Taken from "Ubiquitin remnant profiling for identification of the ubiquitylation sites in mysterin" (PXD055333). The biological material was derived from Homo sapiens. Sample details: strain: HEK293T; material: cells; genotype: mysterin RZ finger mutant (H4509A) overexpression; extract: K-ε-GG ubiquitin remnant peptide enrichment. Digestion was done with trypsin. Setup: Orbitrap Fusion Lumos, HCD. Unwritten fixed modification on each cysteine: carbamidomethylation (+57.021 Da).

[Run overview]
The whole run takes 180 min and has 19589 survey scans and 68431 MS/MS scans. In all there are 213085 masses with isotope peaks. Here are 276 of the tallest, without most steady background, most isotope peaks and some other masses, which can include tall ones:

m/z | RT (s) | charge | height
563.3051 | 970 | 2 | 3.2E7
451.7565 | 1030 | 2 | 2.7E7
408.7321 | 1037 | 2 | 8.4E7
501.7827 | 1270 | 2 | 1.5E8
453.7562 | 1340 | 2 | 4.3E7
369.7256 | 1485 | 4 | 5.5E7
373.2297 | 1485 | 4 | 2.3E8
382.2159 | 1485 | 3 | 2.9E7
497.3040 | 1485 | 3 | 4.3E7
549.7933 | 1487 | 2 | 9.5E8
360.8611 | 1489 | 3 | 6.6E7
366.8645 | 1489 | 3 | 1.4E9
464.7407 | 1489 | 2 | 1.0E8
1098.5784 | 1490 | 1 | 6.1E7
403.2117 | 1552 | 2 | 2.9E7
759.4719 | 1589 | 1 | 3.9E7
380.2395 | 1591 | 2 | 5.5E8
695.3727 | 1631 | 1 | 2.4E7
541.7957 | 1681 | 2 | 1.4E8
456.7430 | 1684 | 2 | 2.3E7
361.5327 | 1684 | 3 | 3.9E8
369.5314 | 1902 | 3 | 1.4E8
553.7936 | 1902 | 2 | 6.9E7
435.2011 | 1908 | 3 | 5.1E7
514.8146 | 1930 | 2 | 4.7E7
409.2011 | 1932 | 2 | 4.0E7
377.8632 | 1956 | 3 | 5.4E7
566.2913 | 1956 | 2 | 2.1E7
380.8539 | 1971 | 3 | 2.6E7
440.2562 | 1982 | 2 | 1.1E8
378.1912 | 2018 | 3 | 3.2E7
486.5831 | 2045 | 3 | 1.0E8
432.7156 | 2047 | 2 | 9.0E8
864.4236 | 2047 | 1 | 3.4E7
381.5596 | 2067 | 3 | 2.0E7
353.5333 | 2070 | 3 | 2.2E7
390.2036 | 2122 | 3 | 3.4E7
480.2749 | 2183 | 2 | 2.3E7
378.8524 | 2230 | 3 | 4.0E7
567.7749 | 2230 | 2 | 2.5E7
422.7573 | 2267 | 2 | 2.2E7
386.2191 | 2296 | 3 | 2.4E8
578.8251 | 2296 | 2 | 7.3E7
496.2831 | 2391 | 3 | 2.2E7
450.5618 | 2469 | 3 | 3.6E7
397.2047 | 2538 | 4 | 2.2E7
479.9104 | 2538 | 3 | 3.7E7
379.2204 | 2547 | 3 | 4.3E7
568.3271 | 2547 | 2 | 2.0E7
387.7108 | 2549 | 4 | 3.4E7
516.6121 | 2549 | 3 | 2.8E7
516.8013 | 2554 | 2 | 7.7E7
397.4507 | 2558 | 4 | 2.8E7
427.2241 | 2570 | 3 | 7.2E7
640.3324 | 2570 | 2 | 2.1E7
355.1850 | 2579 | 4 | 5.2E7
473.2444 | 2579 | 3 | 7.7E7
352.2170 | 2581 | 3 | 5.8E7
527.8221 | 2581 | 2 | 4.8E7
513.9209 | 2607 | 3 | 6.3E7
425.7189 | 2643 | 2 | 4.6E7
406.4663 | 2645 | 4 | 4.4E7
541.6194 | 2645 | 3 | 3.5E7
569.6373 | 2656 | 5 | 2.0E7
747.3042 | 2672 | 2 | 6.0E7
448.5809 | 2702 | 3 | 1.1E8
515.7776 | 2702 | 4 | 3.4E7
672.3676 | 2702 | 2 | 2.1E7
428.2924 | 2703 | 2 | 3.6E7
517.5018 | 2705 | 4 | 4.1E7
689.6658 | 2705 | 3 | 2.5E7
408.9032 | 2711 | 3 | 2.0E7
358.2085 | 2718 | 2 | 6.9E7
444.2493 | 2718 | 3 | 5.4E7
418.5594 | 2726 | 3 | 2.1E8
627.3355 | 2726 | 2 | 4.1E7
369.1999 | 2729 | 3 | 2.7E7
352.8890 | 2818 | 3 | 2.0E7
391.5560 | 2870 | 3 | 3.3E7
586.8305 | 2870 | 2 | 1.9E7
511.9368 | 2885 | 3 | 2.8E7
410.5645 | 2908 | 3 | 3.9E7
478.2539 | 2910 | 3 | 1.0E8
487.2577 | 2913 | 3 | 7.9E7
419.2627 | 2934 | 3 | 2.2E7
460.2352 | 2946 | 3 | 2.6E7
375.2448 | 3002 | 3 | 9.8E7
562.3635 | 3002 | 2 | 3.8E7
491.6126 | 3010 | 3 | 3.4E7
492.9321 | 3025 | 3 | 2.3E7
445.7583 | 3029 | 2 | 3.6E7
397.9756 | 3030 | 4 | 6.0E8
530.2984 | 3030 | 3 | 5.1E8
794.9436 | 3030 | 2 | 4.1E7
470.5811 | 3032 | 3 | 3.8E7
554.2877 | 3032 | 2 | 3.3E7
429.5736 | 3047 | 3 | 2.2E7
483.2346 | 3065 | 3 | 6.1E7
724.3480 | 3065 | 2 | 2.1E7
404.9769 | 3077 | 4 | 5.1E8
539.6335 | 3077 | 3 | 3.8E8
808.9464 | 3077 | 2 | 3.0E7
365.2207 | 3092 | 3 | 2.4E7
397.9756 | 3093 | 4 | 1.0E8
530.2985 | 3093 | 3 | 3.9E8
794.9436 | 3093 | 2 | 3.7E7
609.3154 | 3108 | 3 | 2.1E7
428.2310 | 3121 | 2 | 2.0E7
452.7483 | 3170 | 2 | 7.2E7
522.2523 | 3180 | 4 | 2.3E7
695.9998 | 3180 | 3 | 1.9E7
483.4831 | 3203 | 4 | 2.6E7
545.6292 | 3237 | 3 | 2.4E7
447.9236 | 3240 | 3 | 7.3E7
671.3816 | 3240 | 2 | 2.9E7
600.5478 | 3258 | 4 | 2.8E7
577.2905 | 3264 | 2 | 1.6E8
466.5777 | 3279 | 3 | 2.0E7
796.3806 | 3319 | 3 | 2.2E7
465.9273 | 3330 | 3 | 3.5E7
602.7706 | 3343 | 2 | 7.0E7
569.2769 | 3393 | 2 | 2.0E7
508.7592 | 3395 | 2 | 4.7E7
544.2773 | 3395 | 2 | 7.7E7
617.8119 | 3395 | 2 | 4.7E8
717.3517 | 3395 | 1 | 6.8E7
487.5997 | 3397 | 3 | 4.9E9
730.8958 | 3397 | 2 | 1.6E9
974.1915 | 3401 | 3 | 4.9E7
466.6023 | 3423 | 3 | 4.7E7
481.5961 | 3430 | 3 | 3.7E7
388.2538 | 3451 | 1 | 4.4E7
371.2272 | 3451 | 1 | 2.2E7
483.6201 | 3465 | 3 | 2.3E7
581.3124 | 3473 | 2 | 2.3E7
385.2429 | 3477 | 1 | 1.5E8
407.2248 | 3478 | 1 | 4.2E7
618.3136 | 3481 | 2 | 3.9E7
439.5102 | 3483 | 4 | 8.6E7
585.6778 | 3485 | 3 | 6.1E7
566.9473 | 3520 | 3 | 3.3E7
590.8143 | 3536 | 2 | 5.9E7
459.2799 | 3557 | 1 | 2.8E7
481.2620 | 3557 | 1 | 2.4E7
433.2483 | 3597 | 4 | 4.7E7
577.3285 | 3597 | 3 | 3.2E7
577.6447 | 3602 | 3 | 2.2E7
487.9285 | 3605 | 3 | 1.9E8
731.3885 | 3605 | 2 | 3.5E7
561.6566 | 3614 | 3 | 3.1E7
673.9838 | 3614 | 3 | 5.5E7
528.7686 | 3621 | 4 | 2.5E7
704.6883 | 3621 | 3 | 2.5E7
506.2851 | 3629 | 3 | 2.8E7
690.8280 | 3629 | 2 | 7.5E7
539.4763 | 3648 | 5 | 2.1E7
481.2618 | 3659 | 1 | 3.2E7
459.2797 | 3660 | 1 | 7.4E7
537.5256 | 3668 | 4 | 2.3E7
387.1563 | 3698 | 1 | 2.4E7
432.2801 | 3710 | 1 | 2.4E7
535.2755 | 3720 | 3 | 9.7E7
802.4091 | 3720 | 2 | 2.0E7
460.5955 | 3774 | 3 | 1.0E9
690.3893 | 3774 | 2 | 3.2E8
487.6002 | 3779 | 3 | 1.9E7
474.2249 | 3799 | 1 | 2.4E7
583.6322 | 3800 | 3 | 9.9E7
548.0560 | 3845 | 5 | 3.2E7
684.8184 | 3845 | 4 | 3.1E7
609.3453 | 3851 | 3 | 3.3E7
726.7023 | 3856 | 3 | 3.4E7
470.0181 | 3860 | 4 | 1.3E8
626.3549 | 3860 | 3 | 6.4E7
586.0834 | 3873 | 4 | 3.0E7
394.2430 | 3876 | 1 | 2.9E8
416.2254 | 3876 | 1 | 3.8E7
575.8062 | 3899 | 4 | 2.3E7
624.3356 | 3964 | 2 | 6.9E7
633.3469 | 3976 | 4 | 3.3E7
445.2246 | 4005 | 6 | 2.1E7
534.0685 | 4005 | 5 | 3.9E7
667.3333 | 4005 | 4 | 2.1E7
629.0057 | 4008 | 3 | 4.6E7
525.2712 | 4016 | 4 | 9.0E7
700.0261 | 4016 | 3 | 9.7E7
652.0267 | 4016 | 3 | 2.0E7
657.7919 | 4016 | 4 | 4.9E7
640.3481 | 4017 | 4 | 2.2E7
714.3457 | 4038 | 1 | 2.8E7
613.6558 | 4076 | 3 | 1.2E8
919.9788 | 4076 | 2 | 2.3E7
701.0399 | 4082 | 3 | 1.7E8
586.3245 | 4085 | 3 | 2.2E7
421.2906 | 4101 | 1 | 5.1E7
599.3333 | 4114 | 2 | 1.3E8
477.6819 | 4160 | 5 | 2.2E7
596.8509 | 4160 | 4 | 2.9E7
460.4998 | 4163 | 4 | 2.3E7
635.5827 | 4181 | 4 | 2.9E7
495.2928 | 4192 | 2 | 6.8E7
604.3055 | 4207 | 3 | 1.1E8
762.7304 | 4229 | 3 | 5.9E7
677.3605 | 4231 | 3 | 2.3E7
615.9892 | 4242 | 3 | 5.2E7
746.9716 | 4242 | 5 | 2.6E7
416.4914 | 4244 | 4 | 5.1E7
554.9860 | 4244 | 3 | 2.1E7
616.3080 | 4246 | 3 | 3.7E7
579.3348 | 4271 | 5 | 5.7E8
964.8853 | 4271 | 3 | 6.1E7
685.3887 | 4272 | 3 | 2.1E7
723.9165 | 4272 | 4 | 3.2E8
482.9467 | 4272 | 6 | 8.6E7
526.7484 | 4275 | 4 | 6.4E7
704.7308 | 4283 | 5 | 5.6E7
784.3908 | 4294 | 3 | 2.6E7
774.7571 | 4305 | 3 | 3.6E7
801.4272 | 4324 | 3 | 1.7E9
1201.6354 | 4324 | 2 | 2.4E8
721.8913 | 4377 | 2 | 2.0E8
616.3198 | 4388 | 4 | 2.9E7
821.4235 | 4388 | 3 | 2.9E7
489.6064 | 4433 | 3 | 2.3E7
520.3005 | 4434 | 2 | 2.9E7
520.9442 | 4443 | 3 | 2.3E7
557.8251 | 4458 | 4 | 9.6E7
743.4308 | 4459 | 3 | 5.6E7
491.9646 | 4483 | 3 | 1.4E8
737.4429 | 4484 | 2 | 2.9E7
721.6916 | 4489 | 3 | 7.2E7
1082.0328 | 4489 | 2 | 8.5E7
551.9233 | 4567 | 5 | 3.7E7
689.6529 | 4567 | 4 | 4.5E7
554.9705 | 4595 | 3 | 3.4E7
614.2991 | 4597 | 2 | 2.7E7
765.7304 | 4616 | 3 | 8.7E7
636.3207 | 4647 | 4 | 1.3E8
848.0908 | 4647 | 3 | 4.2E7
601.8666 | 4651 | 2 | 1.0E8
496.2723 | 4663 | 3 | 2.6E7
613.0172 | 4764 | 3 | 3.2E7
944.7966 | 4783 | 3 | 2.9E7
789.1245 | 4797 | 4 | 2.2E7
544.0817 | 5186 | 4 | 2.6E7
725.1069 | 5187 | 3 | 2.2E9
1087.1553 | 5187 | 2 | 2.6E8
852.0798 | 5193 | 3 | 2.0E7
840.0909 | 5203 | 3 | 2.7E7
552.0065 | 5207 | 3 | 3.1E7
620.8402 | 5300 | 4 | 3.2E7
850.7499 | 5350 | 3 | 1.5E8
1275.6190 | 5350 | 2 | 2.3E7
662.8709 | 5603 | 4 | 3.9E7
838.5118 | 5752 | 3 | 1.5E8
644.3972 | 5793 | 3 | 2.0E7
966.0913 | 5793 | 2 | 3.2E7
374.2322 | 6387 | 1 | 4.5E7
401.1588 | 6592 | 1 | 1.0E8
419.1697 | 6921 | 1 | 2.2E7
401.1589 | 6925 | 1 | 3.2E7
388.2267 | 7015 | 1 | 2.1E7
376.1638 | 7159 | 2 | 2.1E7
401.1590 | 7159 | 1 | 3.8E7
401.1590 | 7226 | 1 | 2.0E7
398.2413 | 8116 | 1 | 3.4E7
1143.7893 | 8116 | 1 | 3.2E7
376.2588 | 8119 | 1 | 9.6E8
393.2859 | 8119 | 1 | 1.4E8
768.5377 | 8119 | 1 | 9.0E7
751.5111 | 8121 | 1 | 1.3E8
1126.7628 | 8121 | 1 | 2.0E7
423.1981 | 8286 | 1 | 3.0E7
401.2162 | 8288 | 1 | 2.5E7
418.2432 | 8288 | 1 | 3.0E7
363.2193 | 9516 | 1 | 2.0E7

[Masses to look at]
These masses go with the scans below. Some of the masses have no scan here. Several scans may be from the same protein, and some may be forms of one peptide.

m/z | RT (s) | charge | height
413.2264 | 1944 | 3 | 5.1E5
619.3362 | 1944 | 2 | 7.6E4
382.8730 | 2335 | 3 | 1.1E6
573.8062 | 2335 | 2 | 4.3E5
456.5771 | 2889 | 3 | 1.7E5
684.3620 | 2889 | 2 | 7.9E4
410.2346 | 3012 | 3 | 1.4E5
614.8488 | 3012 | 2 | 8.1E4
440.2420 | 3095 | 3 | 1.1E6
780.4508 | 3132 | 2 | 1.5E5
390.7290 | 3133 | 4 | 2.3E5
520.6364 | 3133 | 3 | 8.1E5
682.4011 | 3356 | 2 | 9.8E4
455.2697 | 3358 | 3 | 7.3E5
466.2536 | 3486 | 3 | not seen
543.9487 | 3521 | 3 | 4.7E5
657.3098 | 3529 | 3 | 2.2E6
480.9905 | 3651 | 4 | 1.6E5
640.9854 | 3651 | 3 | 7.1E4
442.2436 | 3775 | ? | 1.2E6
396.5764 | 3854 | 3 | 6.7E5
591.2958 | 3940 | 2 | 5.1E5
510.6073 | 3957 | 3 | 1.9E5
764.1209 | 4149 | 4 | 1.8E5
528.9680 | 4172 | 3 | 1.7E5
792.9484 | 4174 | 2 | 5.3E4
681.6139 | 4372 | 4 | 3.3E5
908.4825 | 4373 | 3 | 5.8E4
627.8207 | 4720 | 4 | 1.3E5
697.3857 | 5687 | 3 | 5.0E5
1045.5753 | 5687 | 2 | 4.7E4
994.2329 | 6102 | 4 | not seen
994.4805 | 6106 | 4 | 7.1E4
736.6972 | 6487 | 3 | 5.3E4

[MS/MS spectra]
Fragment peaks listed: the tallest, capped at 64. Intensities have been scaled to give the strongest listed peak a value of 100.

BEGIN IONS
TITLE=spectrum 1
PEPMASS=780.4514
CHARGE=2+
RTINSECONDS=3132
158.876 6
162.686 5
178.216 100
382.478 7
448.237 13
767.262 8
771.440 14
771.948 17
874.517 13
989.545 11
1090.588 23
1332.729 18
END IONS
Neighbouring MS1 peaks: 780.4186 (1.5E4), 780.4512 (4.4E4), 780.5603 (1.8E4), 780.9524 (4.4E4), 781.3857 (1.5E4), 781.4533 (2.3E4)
Match: KVK(+114.04)TDTVLILCR
Estimated confidence: highly likely, 85%
Annotated peaks: 448.237: y3, 771.440: precursor-H2O^2, 771.948: precursor-H2O^2 iso1, 874.517: y7, 989.545: y8, 1090.588: y9, 1332.729: y10

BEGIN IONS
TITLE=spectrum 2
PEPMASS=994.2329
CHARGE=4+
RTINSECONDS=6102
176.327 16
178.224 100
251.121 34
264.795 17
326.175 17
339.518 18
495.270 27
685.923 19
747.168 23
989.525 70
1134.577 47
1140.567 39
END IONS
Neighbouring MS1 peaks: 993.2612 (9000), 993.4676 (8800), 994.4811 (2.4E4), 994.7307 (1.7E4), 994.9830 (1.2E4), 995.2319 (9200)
Match: LYQVISTPSDIFMVMEYVSGGELFDYICK(+114.04)NGRK
Estimated confidence: about even, 50%
Next best: LYQVISTPSDIFMVMEYVSGGELFDYICKNGRK(+114.04), less likely, 10%
These differ only in where the modification sits.
Annotated peaks (first sequence): 495.270: y7^2, 989.525: b9

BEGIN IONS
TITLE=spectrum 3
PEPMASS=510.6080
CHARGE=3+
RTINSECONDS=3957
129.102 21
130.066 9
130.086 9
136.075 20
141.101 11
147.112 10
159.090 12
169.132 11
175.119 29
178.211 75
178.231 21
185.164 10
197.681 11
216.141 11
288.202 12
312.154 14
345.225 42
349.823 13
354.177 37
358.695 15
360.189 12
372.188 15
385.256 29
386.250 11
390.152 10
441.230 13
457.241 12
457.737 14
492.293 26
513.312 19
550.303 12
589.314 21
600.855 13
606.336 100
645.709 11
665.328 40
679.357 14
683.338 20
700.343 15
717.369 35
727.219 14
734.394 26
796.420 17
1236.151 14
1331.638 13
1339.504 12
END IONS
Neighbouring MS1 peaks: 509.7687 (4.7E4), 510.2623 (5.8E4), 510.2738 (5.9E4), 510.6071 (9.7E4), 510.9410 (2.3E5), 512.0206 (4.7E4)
Match: EK(+114.04)PVDLQNFGLR
Estimated confidence: almost certain, 99%
Annotated peaks: 175.119: y1, 288.202: y2, 312.154: PVD internal, 345.225: y3, 354.177: b2-H2O, 372.188: b2, 492.293: y4, 550.303: b4-H2O, 589.314: y5-NH3, 606.336: y5, 665.328: b5-H2O, 683.338: b5, 717.369: y6-NH3, 734.394: y6, 796.420: b6

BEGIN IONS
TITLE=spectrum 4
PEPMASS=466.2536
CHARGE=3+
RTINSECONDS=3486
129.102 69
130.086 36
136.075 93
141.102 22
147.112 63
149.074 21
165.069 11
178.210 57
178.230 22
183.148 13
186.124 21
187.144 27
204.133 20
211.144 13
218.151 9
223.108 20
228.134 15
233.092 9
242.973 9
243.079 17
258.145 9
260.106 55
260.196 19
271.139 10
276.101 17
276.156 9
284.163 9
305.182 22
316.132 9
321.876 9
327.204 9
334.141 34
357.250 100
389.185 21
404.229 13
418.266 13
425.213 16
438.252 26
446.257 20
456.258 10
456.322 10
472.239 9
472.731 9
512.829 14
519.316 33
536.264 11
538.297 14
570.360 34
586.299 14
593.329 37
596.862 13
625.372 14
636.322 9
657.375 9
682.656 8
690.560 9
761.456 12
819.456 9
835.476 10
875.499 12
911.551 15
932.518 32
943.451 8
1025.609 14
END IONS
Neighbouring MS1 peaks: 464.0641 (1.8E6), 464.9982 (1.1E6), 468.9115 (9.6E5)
Match: YSTIPK(+114.04)FGIEK
Estimated confidence: almost certain, 99%
Annotated peaks: 129.102: y1-H2O, 130.086: y1-NH3, 136.075: imm(Y), 147.112: y1, 223.108: a2, 233.092: b2-H2O, 258.145: y2-H2O, 276.156: y2, 334.141: b3-H2O, 446.257: y4, 593.329: y5, 657.375: PK(+114.04)FGI internal, 835.476: y6, 932.518: y7

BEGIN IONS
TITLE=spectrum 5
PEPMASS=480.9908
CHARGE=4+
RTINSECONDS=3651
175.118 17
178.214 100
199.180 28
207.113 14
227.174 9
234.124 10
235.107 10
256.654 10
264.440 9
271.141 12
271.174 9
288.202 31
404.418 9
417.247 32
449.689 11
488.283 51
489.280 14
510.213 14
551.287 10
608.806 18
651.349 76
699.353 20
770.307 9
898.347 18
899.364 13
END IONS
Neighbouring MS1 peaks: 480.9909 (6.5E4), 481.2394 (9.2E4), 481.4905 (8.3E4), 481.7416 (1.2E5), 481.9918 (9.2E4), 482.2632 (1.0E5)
Match: QNFHMEQLK(+114.04)YAELR
Estimated confidence: highly likely, 90%
Annotated peaks: 175.118: y1, 207.113: YA-CO internal, 235.107: YA internal, 271.174: y2-NH3, 288.202: y2, 417.247: y3, 488.283: y4, 510.213: b4-NH3, 651.349: y5, 898.347: b7-NH3

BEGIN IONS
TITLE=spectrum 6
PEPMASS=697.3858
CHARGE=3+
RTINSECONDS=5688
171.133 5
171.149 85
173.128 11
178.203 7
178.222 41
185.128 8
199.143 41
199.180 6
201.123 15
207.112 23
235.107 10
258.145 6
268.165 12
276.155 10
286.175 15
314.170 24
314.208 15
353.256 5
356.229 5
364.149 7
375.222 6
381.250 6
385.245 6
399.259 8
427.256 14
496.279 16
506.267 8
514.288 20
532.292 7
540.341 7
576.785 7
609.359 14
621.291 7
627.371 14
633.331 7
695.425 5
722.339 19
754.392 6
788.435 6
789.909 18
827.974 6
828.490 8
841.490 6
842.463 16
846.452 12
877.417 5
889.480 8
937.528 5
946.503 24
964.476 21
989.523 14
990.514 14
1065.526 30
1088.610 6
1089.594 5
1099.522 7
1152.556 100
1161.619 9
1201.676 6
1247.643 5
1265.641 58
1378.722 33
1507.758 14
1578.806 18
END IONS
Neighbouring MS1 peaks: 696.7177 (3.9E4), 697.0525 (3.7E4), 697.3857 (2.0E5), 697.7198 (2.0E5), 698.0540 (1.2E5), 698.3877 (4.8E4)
Match: VVSIIAELLSTK(+114.04)TDMVEK
Estimated confidence: almost certain, 99%
Annotated peaks: 171.149: a2, 173.128: SI-CO internal, 185.128: IA internal, 199.143: b2, 201.123: SI internal, 258.145: y2-H2O, 268.165: b3-H2O, 276.155: y2, 286.175: b3, 314.170: IAE internal, 314.208: SII internal, 375.222: y3, 381.250: b4-H2O, 385.245: SIIA internal, 399.259: b4, 427.256: IIAE internal, 506.267: y4, 576.785: y9^2, 621.291: y5, 633.331: y10^2, 722.339: y6, 754.392: y12^2, 789.909: y13^2, 846.452: y14^2, 946.503: y16^2, 964.476: y7, 1065.526: y8, 1152.556: y9, 1247.643: y10-H2O, 1265.641: y10, 1378.722: y11, 1507.758: y12, 1578.806: y13

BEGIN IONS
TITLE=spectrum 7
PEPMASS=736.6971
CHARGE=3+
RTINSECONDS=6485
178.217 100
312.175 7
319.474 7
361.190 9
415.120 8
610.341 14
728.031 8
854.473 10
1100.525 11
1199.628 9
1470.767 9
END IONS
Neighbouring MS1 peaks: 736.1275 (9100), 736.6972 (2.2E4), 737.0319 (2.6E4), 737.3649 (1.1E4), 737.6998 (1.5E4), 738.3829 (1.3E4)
Match: MSGIYWGLTVMDLMGQLHR
Estimated confidence: highly likely, 90%
Annotated peaks: 312.175: y2, 610.341: y5, 854.473: y7, 1100.525: y9, 1470.767: y13

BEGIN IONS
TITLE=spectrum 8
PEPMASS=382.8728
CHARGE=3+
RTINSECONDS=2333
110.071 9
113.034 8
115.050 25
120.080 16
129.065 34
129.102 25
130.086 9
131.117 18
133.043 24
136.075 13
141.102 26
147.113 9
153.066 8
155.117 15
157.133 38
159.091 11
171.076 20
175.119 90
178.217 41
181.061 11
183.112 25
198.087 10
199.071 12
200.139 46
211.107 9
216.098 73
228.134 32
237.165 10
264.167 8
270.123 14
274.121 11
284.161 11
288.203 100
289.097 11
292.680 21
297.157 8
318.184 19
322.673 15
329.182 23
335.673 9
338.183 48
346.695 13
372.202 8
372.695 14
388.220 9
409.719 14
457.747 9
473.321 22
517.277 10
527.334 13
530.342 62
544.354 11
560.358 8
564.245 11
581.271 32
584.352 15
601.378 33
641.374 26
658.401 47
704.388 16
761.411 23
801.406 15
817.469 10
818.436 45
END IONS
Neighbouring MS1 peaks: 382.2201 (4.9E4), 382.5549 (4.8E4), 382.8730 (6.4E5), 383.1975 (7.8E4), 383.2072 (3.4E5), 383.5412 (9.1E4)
Match: TNLCQK(+114.04)IR
Estimated confidence: almost certain, 99%
Annotated peaks: 133.043: imm(C(cam)), 175.119: y1, 198.087: b2-H2O, 199.071: b2-NH3, 216.098: b2, 288.203: y2, 329.182: b3, 409.719: y5^2, 457.747: y6-NH3^2, 530.342: y3, 641.374: y4-NH3, 658.401: y4, 801.406: y5-NH3, 818.436: y5

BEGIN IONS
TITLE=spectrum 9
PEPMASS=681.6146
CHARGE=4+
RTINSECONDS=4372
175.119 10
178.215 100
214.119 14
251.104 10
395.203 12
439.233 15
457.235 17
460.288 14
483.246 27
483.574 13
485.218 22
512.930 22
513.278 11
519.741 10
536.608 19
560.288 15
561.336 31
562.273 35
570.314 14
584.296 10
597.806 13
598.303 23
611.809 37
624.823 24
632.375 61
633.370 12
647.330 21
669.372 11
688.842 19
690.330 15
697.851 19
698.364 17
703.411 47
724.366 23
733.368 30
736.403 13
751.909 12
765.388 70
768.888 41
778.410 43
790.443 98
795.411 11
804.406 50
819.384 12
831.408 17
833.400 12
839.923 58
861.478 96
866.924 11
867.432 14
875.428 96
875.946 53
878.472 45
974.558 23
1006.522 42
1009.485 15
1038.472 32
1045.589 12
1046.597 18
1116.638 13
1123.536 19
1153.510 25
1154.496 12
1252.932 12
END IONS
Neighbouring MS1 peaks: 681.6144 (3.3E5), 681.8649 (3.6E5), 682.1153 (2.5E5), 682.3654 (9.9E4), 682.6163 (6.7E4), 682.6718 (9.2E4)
Match: KVEHEISEGNVATAAAAALASAATK(+114.04)AK
Estimated confidence: highly likely, 95%
Annotated peaks: 214.119: NV internal, 460.288: y3, 512.930: b15^3, 536.608: b16^3, 560.288: b17^3, 561.336: y4, 562.273: b10^2, 611.809: b11^2, 624.823: y25^4, 632.375: y5, 647.330: b12^2, 688.842: b13-H2O^2, 697.851: b13^2, 703.411: y6, 724.366: b14-H2O^2, 733.368: b14^2, 736.403: b6, 768.888: b15^2, 790.443: y7, 795.411: b16-H2O^2, 804.406: b16^2, 831.408: b17-NH3^2, 839.923: b17^2, 861.478: y8, 866.924: b18-NH3^2, 867.432: b18-NH3^2 iso1, 974.558: y9, 1009.485: b9, 1045.589: y10, 1116.638: y11, 1123.536: b10

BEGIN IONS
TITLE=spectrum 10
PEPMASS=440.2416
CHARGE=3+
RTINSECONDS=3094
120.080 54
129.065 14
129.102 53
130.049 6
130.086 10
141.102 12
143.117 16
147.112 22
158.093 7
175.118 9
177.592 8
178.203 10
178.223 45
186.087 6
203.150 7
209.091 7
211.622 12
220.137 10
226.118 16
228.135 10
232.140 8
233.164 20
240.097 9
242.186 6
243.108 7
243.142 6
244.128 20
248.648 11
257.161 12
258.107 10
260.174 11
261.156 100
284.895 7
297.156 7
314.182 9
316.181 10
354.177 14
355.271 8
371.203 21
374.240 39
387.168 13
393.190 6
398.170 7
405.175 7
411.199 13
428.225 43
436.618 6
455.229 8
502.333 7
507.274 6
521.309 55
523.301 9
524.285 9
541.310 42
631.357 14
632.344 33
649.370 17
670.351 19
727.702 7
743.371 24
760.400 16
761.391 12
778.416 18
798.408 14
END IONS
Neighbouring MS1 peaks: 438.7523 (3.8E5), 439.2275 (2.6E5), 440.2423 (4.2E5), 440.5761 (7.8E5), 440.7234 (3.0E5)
Match: K(+114.04)QGLEQFINK
Estimated confidence: almost certain, 99%
Annotated peaks: 120.080: imm(F), 129.102: y1-H2O, 130.086: y1-NH3, 147.112: y1, 158.093: QG-CO internal, 177.592: b2-NH3^2, 186.087: QG internal, 228.135: IN internal, 240.097: EQ-H2O internal, 244.128: y2-NH3, 258.107: EQ internal, 261.156: y2, 354.177: b2-NH3, 371.203: b2, 374.240: y3, 387.168: EQF-H2O internal, 405.175: EQF internal, 411.199: b3-NH3, 428.225: b3, 521.309: y4, 523.301: b4-H2O, 524.285: b4-NH3, 541.310: b4, 632.344: y5-NH3, 649.370: y5, 670.351: b5, 760.400: y6-H2O, 761.391: y6-NH3, 778.416: y6, 798.408: b6

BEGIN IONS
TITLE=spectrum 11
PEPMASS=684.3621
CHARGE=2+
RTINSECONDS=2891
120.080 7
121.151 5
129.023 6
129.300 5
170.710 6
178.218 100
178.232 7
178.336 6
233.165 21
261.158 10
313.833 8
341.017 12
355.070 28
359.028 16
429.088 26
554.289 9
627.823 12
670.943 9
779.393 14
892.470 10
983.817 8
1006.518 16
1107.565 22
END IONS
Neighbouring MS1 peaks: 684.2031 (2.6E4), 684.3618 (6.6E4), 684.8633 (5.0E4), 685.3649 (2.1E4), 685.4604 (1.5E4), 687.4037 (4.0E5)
Match: LFTNLK(+114.04)DTSSK
Estimated confidence: highly likely, 90%
Next best: LFTNLKDTSSK(+114.04), less likely, 10%
These differ only in where the modification sits.
Annotated peaks (first sequence): 120.080: imm(F), 233.165: a2, 261.158: b2, 554.289: y9^2, 627.823: y10^2, 779.393: y6, 892.470: y7, 1006.518: y8, 1107.565: y9

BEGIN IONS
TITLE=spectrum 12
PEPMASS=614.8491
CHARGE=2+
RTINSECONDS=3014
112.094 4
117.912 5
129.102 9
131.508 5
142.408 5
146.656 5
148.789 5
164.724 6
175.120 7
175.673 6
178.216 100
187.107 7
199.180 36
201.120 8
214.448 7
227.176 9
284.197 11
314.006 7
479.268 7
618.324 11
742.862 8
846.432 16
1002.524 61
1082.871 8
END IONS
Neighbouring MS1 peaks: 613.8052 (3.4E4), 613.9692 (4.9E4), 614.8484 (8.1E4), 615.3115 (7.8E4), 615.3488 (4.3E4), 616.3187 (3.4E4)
Match: IIGVDINK(+114.04)DK
Estimated confidence: highly likely, 90%
Annotated peaks: 129.102: y1-H2O, 199.180: a2, 227.176: b2, 284.197: b3, 618.324: y4, 846.432: y6, 1002.524: y8

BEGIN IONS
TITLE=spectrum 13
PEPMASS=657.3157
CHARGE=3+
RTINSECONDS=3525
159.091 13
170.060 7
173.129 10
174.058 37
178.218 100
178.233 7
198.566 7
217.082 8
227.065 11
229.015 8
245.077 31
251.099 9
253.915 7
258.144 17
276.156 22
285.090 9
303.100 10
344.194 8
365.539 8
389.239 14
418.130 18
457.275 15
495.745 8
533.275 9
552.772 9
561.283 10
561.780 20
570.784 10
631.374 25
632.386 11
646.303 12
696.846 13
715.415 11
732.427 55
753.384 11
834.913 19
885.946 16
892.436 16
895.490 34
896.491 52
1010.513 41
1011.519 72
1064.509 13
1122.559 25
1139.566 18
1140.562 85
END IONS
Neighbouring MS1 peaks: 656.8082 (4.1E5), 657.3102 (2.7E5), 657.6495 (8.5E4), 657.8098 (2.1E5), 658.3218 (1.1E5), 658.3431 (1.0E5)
Match: WDYLTQVEKECK(+114.04)EK
Estimated confidence: about even, 60%
Next best: WDYLTQVEK(+114.04)ECKEK, less likely, 25%
These differ only in where the modification sits.
Annotated peaks (first sequence): 159.091: imm(W), 258.144: y2-H2O, 276.156: y2, 696.846: y10^2, 753.384: y11^2, 834.913: y12^2, 892.436: y13^2, 1064.509: y7

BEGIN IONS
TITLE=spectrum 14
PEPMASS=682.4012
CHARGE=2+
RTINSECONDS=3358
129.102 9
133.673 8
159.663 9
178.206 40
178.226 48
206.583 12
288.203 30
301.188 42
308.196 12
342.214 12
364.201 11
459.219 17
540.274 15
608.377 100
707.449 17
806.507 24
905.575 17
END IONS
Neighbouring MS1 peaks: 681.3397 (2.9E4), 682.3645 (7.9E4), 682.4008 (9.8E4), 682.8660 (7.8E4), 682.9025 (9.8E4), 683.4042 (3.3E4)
Match: ESK(+114.04)VVVPPLPGK
Estimated confidence: highly likely, 90%
Annotated peaks: 129.102: y1-H2O, 301.188: y3, 308.196: PPL internal, 342.214: K(+114.04)V internal, 459.219: b3, 540.274: b4-H2O, 608.377: y6, 707.449: y7, 806.507: y8, 905.575: y9

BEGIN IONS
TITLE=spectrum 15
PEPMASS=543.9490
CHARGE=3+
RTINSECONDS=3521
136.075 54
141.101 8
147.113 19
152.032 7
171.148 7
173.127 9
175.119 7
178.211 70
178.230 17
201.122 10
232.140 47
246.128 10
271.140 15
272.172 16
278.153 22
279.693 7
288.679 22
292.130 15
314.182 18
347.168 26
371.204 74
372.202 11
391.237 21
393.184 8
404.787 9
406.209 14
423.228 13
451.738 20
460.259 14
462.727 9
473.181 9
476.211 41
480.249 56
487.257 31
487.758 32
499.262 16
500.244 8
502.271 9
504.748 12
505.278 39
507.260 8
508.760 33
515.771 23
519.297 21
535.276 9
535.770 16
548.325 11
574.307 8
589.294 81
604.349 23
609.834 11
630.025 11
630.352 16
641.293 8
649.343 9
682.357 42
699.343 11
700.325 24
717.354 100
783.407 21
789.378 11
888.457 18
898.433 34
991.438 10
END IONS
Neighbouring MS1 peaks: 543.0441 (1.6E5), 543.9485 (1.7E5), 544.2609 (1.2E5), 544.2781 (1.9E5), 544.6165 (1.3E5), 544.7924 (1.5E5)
Match: YK(+114.04)VVQDTYQIMK
Estimated confidence: almost certain, 99%
Annotated peaks: 136.075: imm(Y), 147.113: y1, 278.153: y2, 391.237: y3, 406.209: b2, 502.271: y4-NH3, 504.748: y8-H2O^2, 505.278: b3, 519.297: y4, 604.349: b4, 682.357: y5, 783.407: y6, 898.433: y7

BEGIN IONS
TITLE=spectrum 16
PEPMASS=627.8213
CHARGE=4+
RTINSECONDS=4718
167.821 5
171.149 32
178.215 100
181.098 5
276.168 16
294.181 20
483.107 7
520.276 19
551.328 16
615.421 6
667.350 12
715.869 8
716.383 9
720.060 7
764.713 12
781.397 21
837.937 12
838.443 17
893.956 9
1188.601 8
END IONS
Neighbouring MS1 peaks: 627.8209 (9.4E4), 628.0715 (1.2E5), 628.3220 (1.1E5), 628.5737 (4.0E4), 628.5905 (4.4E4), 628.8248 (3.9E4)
Match: VVQDTYQIMK(+114.04)VEGHVFPEFK
Estimated confidence: highly likely, 90%
Annotated peaks: 171.149: a2, 294.181: y2, 520.276: y4, 667.350: y5, 715.869: y11^2, 781.397: y12^2, 837.937: y13^2, 838.443: y13^2 iso1, 1188.601: y10

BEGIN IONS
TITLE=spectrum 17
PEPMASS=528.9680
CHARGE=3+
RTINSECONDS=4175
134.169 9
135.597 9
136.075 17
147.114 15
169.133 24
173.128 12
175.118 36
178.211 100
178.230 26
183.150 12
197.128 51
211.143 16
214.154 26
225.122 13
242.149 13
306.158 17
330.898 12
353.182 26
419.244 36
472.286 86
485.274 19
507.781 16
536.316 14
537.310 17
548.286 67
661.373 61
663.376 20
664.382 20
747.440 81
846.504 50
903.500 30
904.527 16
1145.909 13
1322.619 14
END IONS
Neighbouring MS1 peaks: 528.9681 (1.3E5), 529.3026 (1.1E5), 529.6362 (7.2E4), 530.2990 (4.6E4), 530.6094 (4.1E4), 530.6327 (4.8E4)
Match: QIQLAQK(+114.04)LEIMR
Estimated confidence: almost certain, 99%
Annotated peaks: 175.118: y1, 214.154: a2, 225.122: b2-NH3, 242.149: b2, 306.158: y2, 353.182: b3-NH3, 419.244: y3, 485.274: K(+114.04)LE internal, 507.781: y7-NH3^2, 536.316: b5-H2O, 537.310: b5-NH3, 548.286: y4, 661.373: y5, 663.376: y10-H2O^2, 664.382: b6-H2O, 903.500: y6

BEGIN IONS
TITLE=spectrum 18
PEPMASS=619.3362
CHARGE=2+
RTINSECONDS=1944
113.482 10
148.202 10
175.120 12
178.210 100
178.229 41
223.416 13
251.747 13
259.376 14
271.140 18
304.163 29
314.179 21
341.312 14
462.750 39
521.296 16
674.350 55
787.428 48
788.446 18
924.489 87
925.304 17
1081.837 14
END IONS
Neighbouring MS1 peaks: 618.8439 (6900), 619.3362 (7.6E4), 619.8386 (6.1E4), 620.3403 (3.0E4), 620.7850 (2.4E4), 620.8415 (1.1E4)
Match: AK(+114.04)HLAAVEER
Estimated confidence: almost certain, 99%
Annotated peaks: 175.120: y1, 304.163: y2, 314.179: b2, 462.750: y8^2, 674.350: y6, 787.428: y7, 788.446: b7-NH3, 924.489: y8

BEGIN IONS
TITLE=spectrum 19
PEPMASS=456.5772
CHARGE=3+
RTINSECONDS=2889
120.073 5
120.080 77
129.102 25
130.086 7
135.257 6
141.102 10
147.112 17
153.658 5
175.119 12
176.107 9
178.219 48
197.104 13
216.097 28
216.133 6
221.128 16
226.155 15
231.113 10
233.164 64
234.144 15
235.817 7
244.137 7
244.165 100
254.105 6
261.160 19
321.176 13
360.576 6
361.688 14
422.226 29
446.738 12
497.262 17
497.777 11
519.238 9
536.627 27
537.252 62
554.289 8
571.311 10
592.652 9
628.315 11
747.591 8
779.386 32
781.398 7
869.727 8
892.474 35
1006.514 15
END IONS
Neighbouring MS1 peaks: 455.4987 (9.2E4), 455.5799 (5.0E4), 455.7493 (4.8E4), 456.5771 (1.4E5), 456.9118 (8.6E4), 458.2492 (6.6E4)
Same neutral mass as scan 11, at another charge and at about the same time. Shared peaks include scan 11's b2, y6, y7, y8 and y9^2.
Match: LFTNLK(+114.04)DTSSK
Estimated confidence: almost certain, 99%
Annotated peaks: 120.080: imm(F), 129.102: y1-H2O, 130.086: y1-NH3, 147.112: y1, 216.097: TN internal, 216.133: y2-H2O, 233.164: a2, 234.144: y2, 261.160: b2, 321.176: y3, 422.226: y4, 446.738: y7^2, 519.238: y5-H2O, 537.252: y5, 554.289: y9^2, 779.386: y6, 892.474: y7, 1006.514: y8

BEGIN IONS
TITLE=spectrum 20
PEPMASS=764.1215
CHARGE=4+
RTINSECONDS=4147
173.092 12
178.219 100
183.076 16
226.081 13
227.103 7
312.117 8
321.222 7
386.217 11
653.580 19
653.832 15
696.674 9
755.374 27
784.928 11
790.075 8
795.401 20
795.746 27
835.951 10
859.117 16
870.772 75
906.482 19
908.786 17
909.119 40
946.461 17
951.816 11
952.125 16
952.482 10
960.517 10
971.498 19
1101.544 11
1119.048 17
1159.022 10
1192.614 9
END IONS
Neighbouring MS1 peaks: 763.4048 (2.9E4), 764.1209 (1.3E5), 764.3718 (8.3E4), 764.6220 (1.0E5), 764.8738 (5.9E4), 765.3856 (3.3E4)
Match: none found

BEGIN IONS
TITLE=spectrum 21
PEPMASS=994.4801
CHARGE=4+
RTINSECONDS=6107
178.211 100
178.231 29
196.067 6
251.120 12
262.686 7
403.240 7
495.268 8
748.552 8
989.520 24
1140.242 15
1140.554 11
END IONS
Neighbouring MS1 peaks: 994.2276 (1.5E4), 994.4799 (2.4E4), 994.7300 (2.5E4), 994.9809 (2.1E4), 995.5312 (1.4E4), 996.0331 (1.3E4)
Match: LYQVISTPSDIFMVMEYVSGGELFDYICK(+114.04)N(+0.98)GRK
Estimated confidence: about even, 40%
Next best: LYQ(+0.98)VISTPSDIFMVMEYVSGGELFDYICK(+114.04)NGRK, less likely, 15%
Annotated peaks (first sequence): 989.520: b9

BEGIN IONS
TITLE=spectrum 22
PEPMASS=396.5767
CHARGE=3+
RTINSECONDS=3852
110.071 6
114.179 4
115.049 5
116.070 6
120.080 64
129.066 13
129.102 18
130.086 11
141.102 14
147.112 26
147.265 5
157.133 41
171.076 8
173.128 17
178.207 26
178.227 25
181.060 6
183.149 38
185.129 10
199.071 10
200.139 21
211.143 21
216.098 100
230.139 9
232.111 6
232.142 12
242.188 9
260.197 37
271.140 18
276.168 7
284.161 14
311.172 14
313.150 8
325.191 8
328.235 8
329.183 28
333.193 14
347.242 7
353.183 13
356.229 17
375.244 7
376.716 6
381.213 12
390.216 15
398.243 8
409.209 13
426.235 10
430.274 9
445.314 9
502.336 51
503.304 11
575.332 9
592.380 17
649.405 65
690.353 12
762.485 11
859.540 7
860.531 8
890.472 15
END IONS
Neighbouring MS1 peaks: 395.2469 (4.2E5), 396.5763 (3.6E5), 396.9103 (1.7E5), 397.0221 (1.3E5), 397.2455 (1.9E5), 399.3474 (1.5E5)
Match: TNLPIFK(+114.04)LK
Estimated confidence: almost certain, 99%
Annotated peaks: 120.080: imm(F), 129.102: y1-H2O, 130.086: y1-NH3, 147.112: y1, 183.149: LP-CO internal, 199.071: b2-NH3, 211.143: LP internal, 216.098: b2, 242.188: y2-H2O, 260.197: y2, 311.172: b3-H2O, 328.235: K(+114.04)L-CO internal, 329.183: b3, 356.229: K(+114.04)L internal, 390.216: FK(+114.04) internal, 398.243: a4, 409.209: b4-NH3, 426.235: b4, 430.274: y6^2, 502.336: y3, 649.405: y4, 762.485: y5, 859.540: y6

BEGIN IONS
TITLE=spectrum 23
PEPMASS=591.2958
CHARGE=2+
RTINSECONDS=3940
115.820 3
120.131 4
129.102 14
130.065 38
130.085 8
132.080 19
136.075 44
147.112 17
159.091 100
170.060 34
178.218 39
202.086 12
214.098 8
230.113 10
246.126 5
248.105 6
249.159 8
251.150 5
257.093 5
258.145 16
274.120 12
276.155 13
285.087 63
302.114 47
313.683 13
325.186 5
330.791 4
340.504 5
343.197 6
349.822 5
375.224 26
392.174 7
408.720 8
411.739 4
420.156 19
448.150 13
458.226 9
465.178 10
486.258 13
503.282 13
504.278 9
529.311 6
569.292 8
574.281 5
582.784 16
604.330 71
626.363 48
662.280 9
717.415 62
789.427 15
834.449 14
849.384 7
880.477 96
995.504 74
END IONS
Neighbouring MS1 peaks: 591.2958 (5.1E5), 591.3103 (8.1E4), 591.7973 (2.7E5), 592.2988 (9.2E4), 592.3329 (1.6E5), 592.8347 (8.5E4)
Match: WDYLTQVEK
Estimated confidence: almost certain, 99%
Annotated peaks: 129.102: y1-H2O, 130.085: y1-NH3, 136.075: imm(Y), 147.112: y1, 159.091: imm(W), 230.113: TQ internal, 258.145: y2-H2O, 274.120: a2, 276.155: y2, 302.114: b2, 325.186: LTQ-H2O internal, 343.197: LTQ internal, 375.224: y3, 458.226: TQVE internal, 465.178: b3, 486.258: y4-NH3, 503.282: y4, 582.784: precursor-NH3^2, 604.330: y5, 717.415: y6, 880.477: y7, 995.504: y8

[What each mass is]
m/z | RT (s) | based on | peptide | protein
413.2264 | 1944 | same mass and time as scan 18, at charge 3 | AK(+114.04)HLAAVEER | SMARCC1 (or a close relative)
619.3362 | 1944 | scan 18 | AK(+114.04)HLAAVEER | SMARCC1 (or a close relative)
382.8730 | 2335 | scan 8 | TNLCQK(+114.04)IR | ADH5
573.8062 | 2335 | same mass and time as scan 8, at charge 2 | TNLCQK(+114.04)IR | ADH5
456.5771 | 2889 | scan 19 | LFTNLK(+114.04)DTSSK | GAK
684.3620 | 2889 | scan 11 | LFTNLK(+114.04)DTSSK (site uncertain) | GAK
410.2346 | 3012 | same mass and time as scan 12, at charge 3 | IIGVDINK(+114.04)DK | ADH5
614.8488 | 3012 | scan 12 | IIGVDINK(+114.04)DK | ADH5
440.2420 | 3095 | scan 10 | K(+114.04)QGLEQFINK | SNX3
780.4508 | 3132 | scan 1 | KVK(+114.04)TDTVLILCR | CACYBP
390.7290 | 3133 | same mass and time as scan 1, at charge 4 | KVK(+114.04)TDTVLILCR | CACYBP
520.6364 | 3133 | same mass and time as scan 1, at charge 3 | KVK(+114.04)TDTVLILCR | CACYBP
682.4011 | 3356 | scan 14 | ESK(+114.04)VVVPPLPGK | SNX3
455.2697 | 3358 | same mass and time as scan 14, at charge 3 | ESK(+114.04)VVVPPLPGK | SNX3
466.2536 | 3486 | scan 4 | YSTIPK(+114.04)FGIEK | HGS
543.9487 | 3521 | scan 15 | YK(+114.04)VVQDTYQIMK | HGS
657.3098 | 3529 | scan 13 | WDYLTQVEKECK(+114.04)EK (site uncertain) | CACYBP
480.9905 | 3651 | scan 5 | QNFHMEQLK(+114.04)YAELR | SMARCC1
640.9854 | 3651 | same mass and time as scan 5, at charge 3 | QNFHMEQLK(+114.04)YAELR | SMARCC1
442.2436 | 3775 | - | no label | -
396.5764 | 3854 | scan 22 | TNLPIFK(+114.04)LK | SNX3 (or a close relative)
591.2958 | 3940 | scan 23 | WDYLTQVEK | CACYBP
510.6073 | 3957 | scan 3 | EK(+114.04)PVDLQNFGLR | SMARCC1
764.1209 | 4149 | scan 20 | no label | -
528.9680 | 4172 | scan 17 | QIQLAQK(+114.04)LEIMR | HGS
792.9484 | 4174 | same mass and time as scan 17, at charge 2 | QIQLAQK(+114.04)LEIMR | HGS
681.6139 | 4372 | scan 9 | KVEHEISEGNVATAAAAALASAATK(+114.04)AK | SMARCC1
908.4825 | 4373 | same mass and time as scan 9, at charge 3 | KVEHEISEGNVATAAAAALASAATK(+114.04)AK | SMARCC1
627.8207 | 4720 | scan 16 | VVQDTYQIMK(+114.04)VEGHVFPEFK | HGS
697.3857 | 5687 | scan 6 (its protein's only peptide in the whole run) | VVSIIAELLSTK(+114.04)TDMVEK | MYO1D (rests on one peptide)
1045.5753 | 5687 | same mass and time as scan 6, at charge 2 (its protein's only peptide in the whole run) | VVSIIAELLSTK(+114.04)TDMVEK | MYO1D (rests on one peptide)
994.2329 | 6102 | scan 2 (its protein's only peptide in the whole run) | LYQVISTPSDIFMVMEYVSGGELFDYICK(+114.04)NGRK (uncertain) | PRKAA1, if the peptide is right (rests on one peptide)
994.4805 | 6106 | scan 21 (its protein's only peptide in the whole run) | LYQVISTPSDIFMVMEYVSGGELFDYICK(+114.04)N(+0.98)GRK (only a guess) | PRKAA1, if the peptide is right (rests on one peptide)
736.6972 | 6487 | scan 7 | MSGIYWGLTVMDLMGQLHR | RABGGTB

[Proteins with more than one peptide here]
- Scans 1, 13 and 23: 3 peptides of Calcyclin-binding protein (CACYBP, Q9HB71). These scans cover residues 144-155 and 163-176 of its 228 residues.
- Scans 3, 5, 9 and 18: 4 peptides of SWI/SNF complex subunit SMARCC1 (SMARCC1, Q92922). These scans cover residues 591-602, 856-890 and 940-953 of its 1105 residues. 1 of the peptides could also come from a close relative.
- Scans 4, 15, 16 and 17: 4 peptides of Hepatocyte growth factor-regulated tyrosine kinase substrate (HGS, O14964). These scans cover residues 125-146, 197-207 and 507-518 of its 777 residues.
- Scans 8 and 12: 2 peptides of Alcohol dehydrogenase class-3 (ADH5, P11766). These scans cover residues 108-115 and 219-228 of its 374 residues.
- Scans 10, 14 and 22: 3 peptides of Sorting nexin-3 (SNX3, O60493). These scans cover residues 55-63, 84-95 and 119-128 of its 162 residues. 1 of the peptides could also come from a close relative.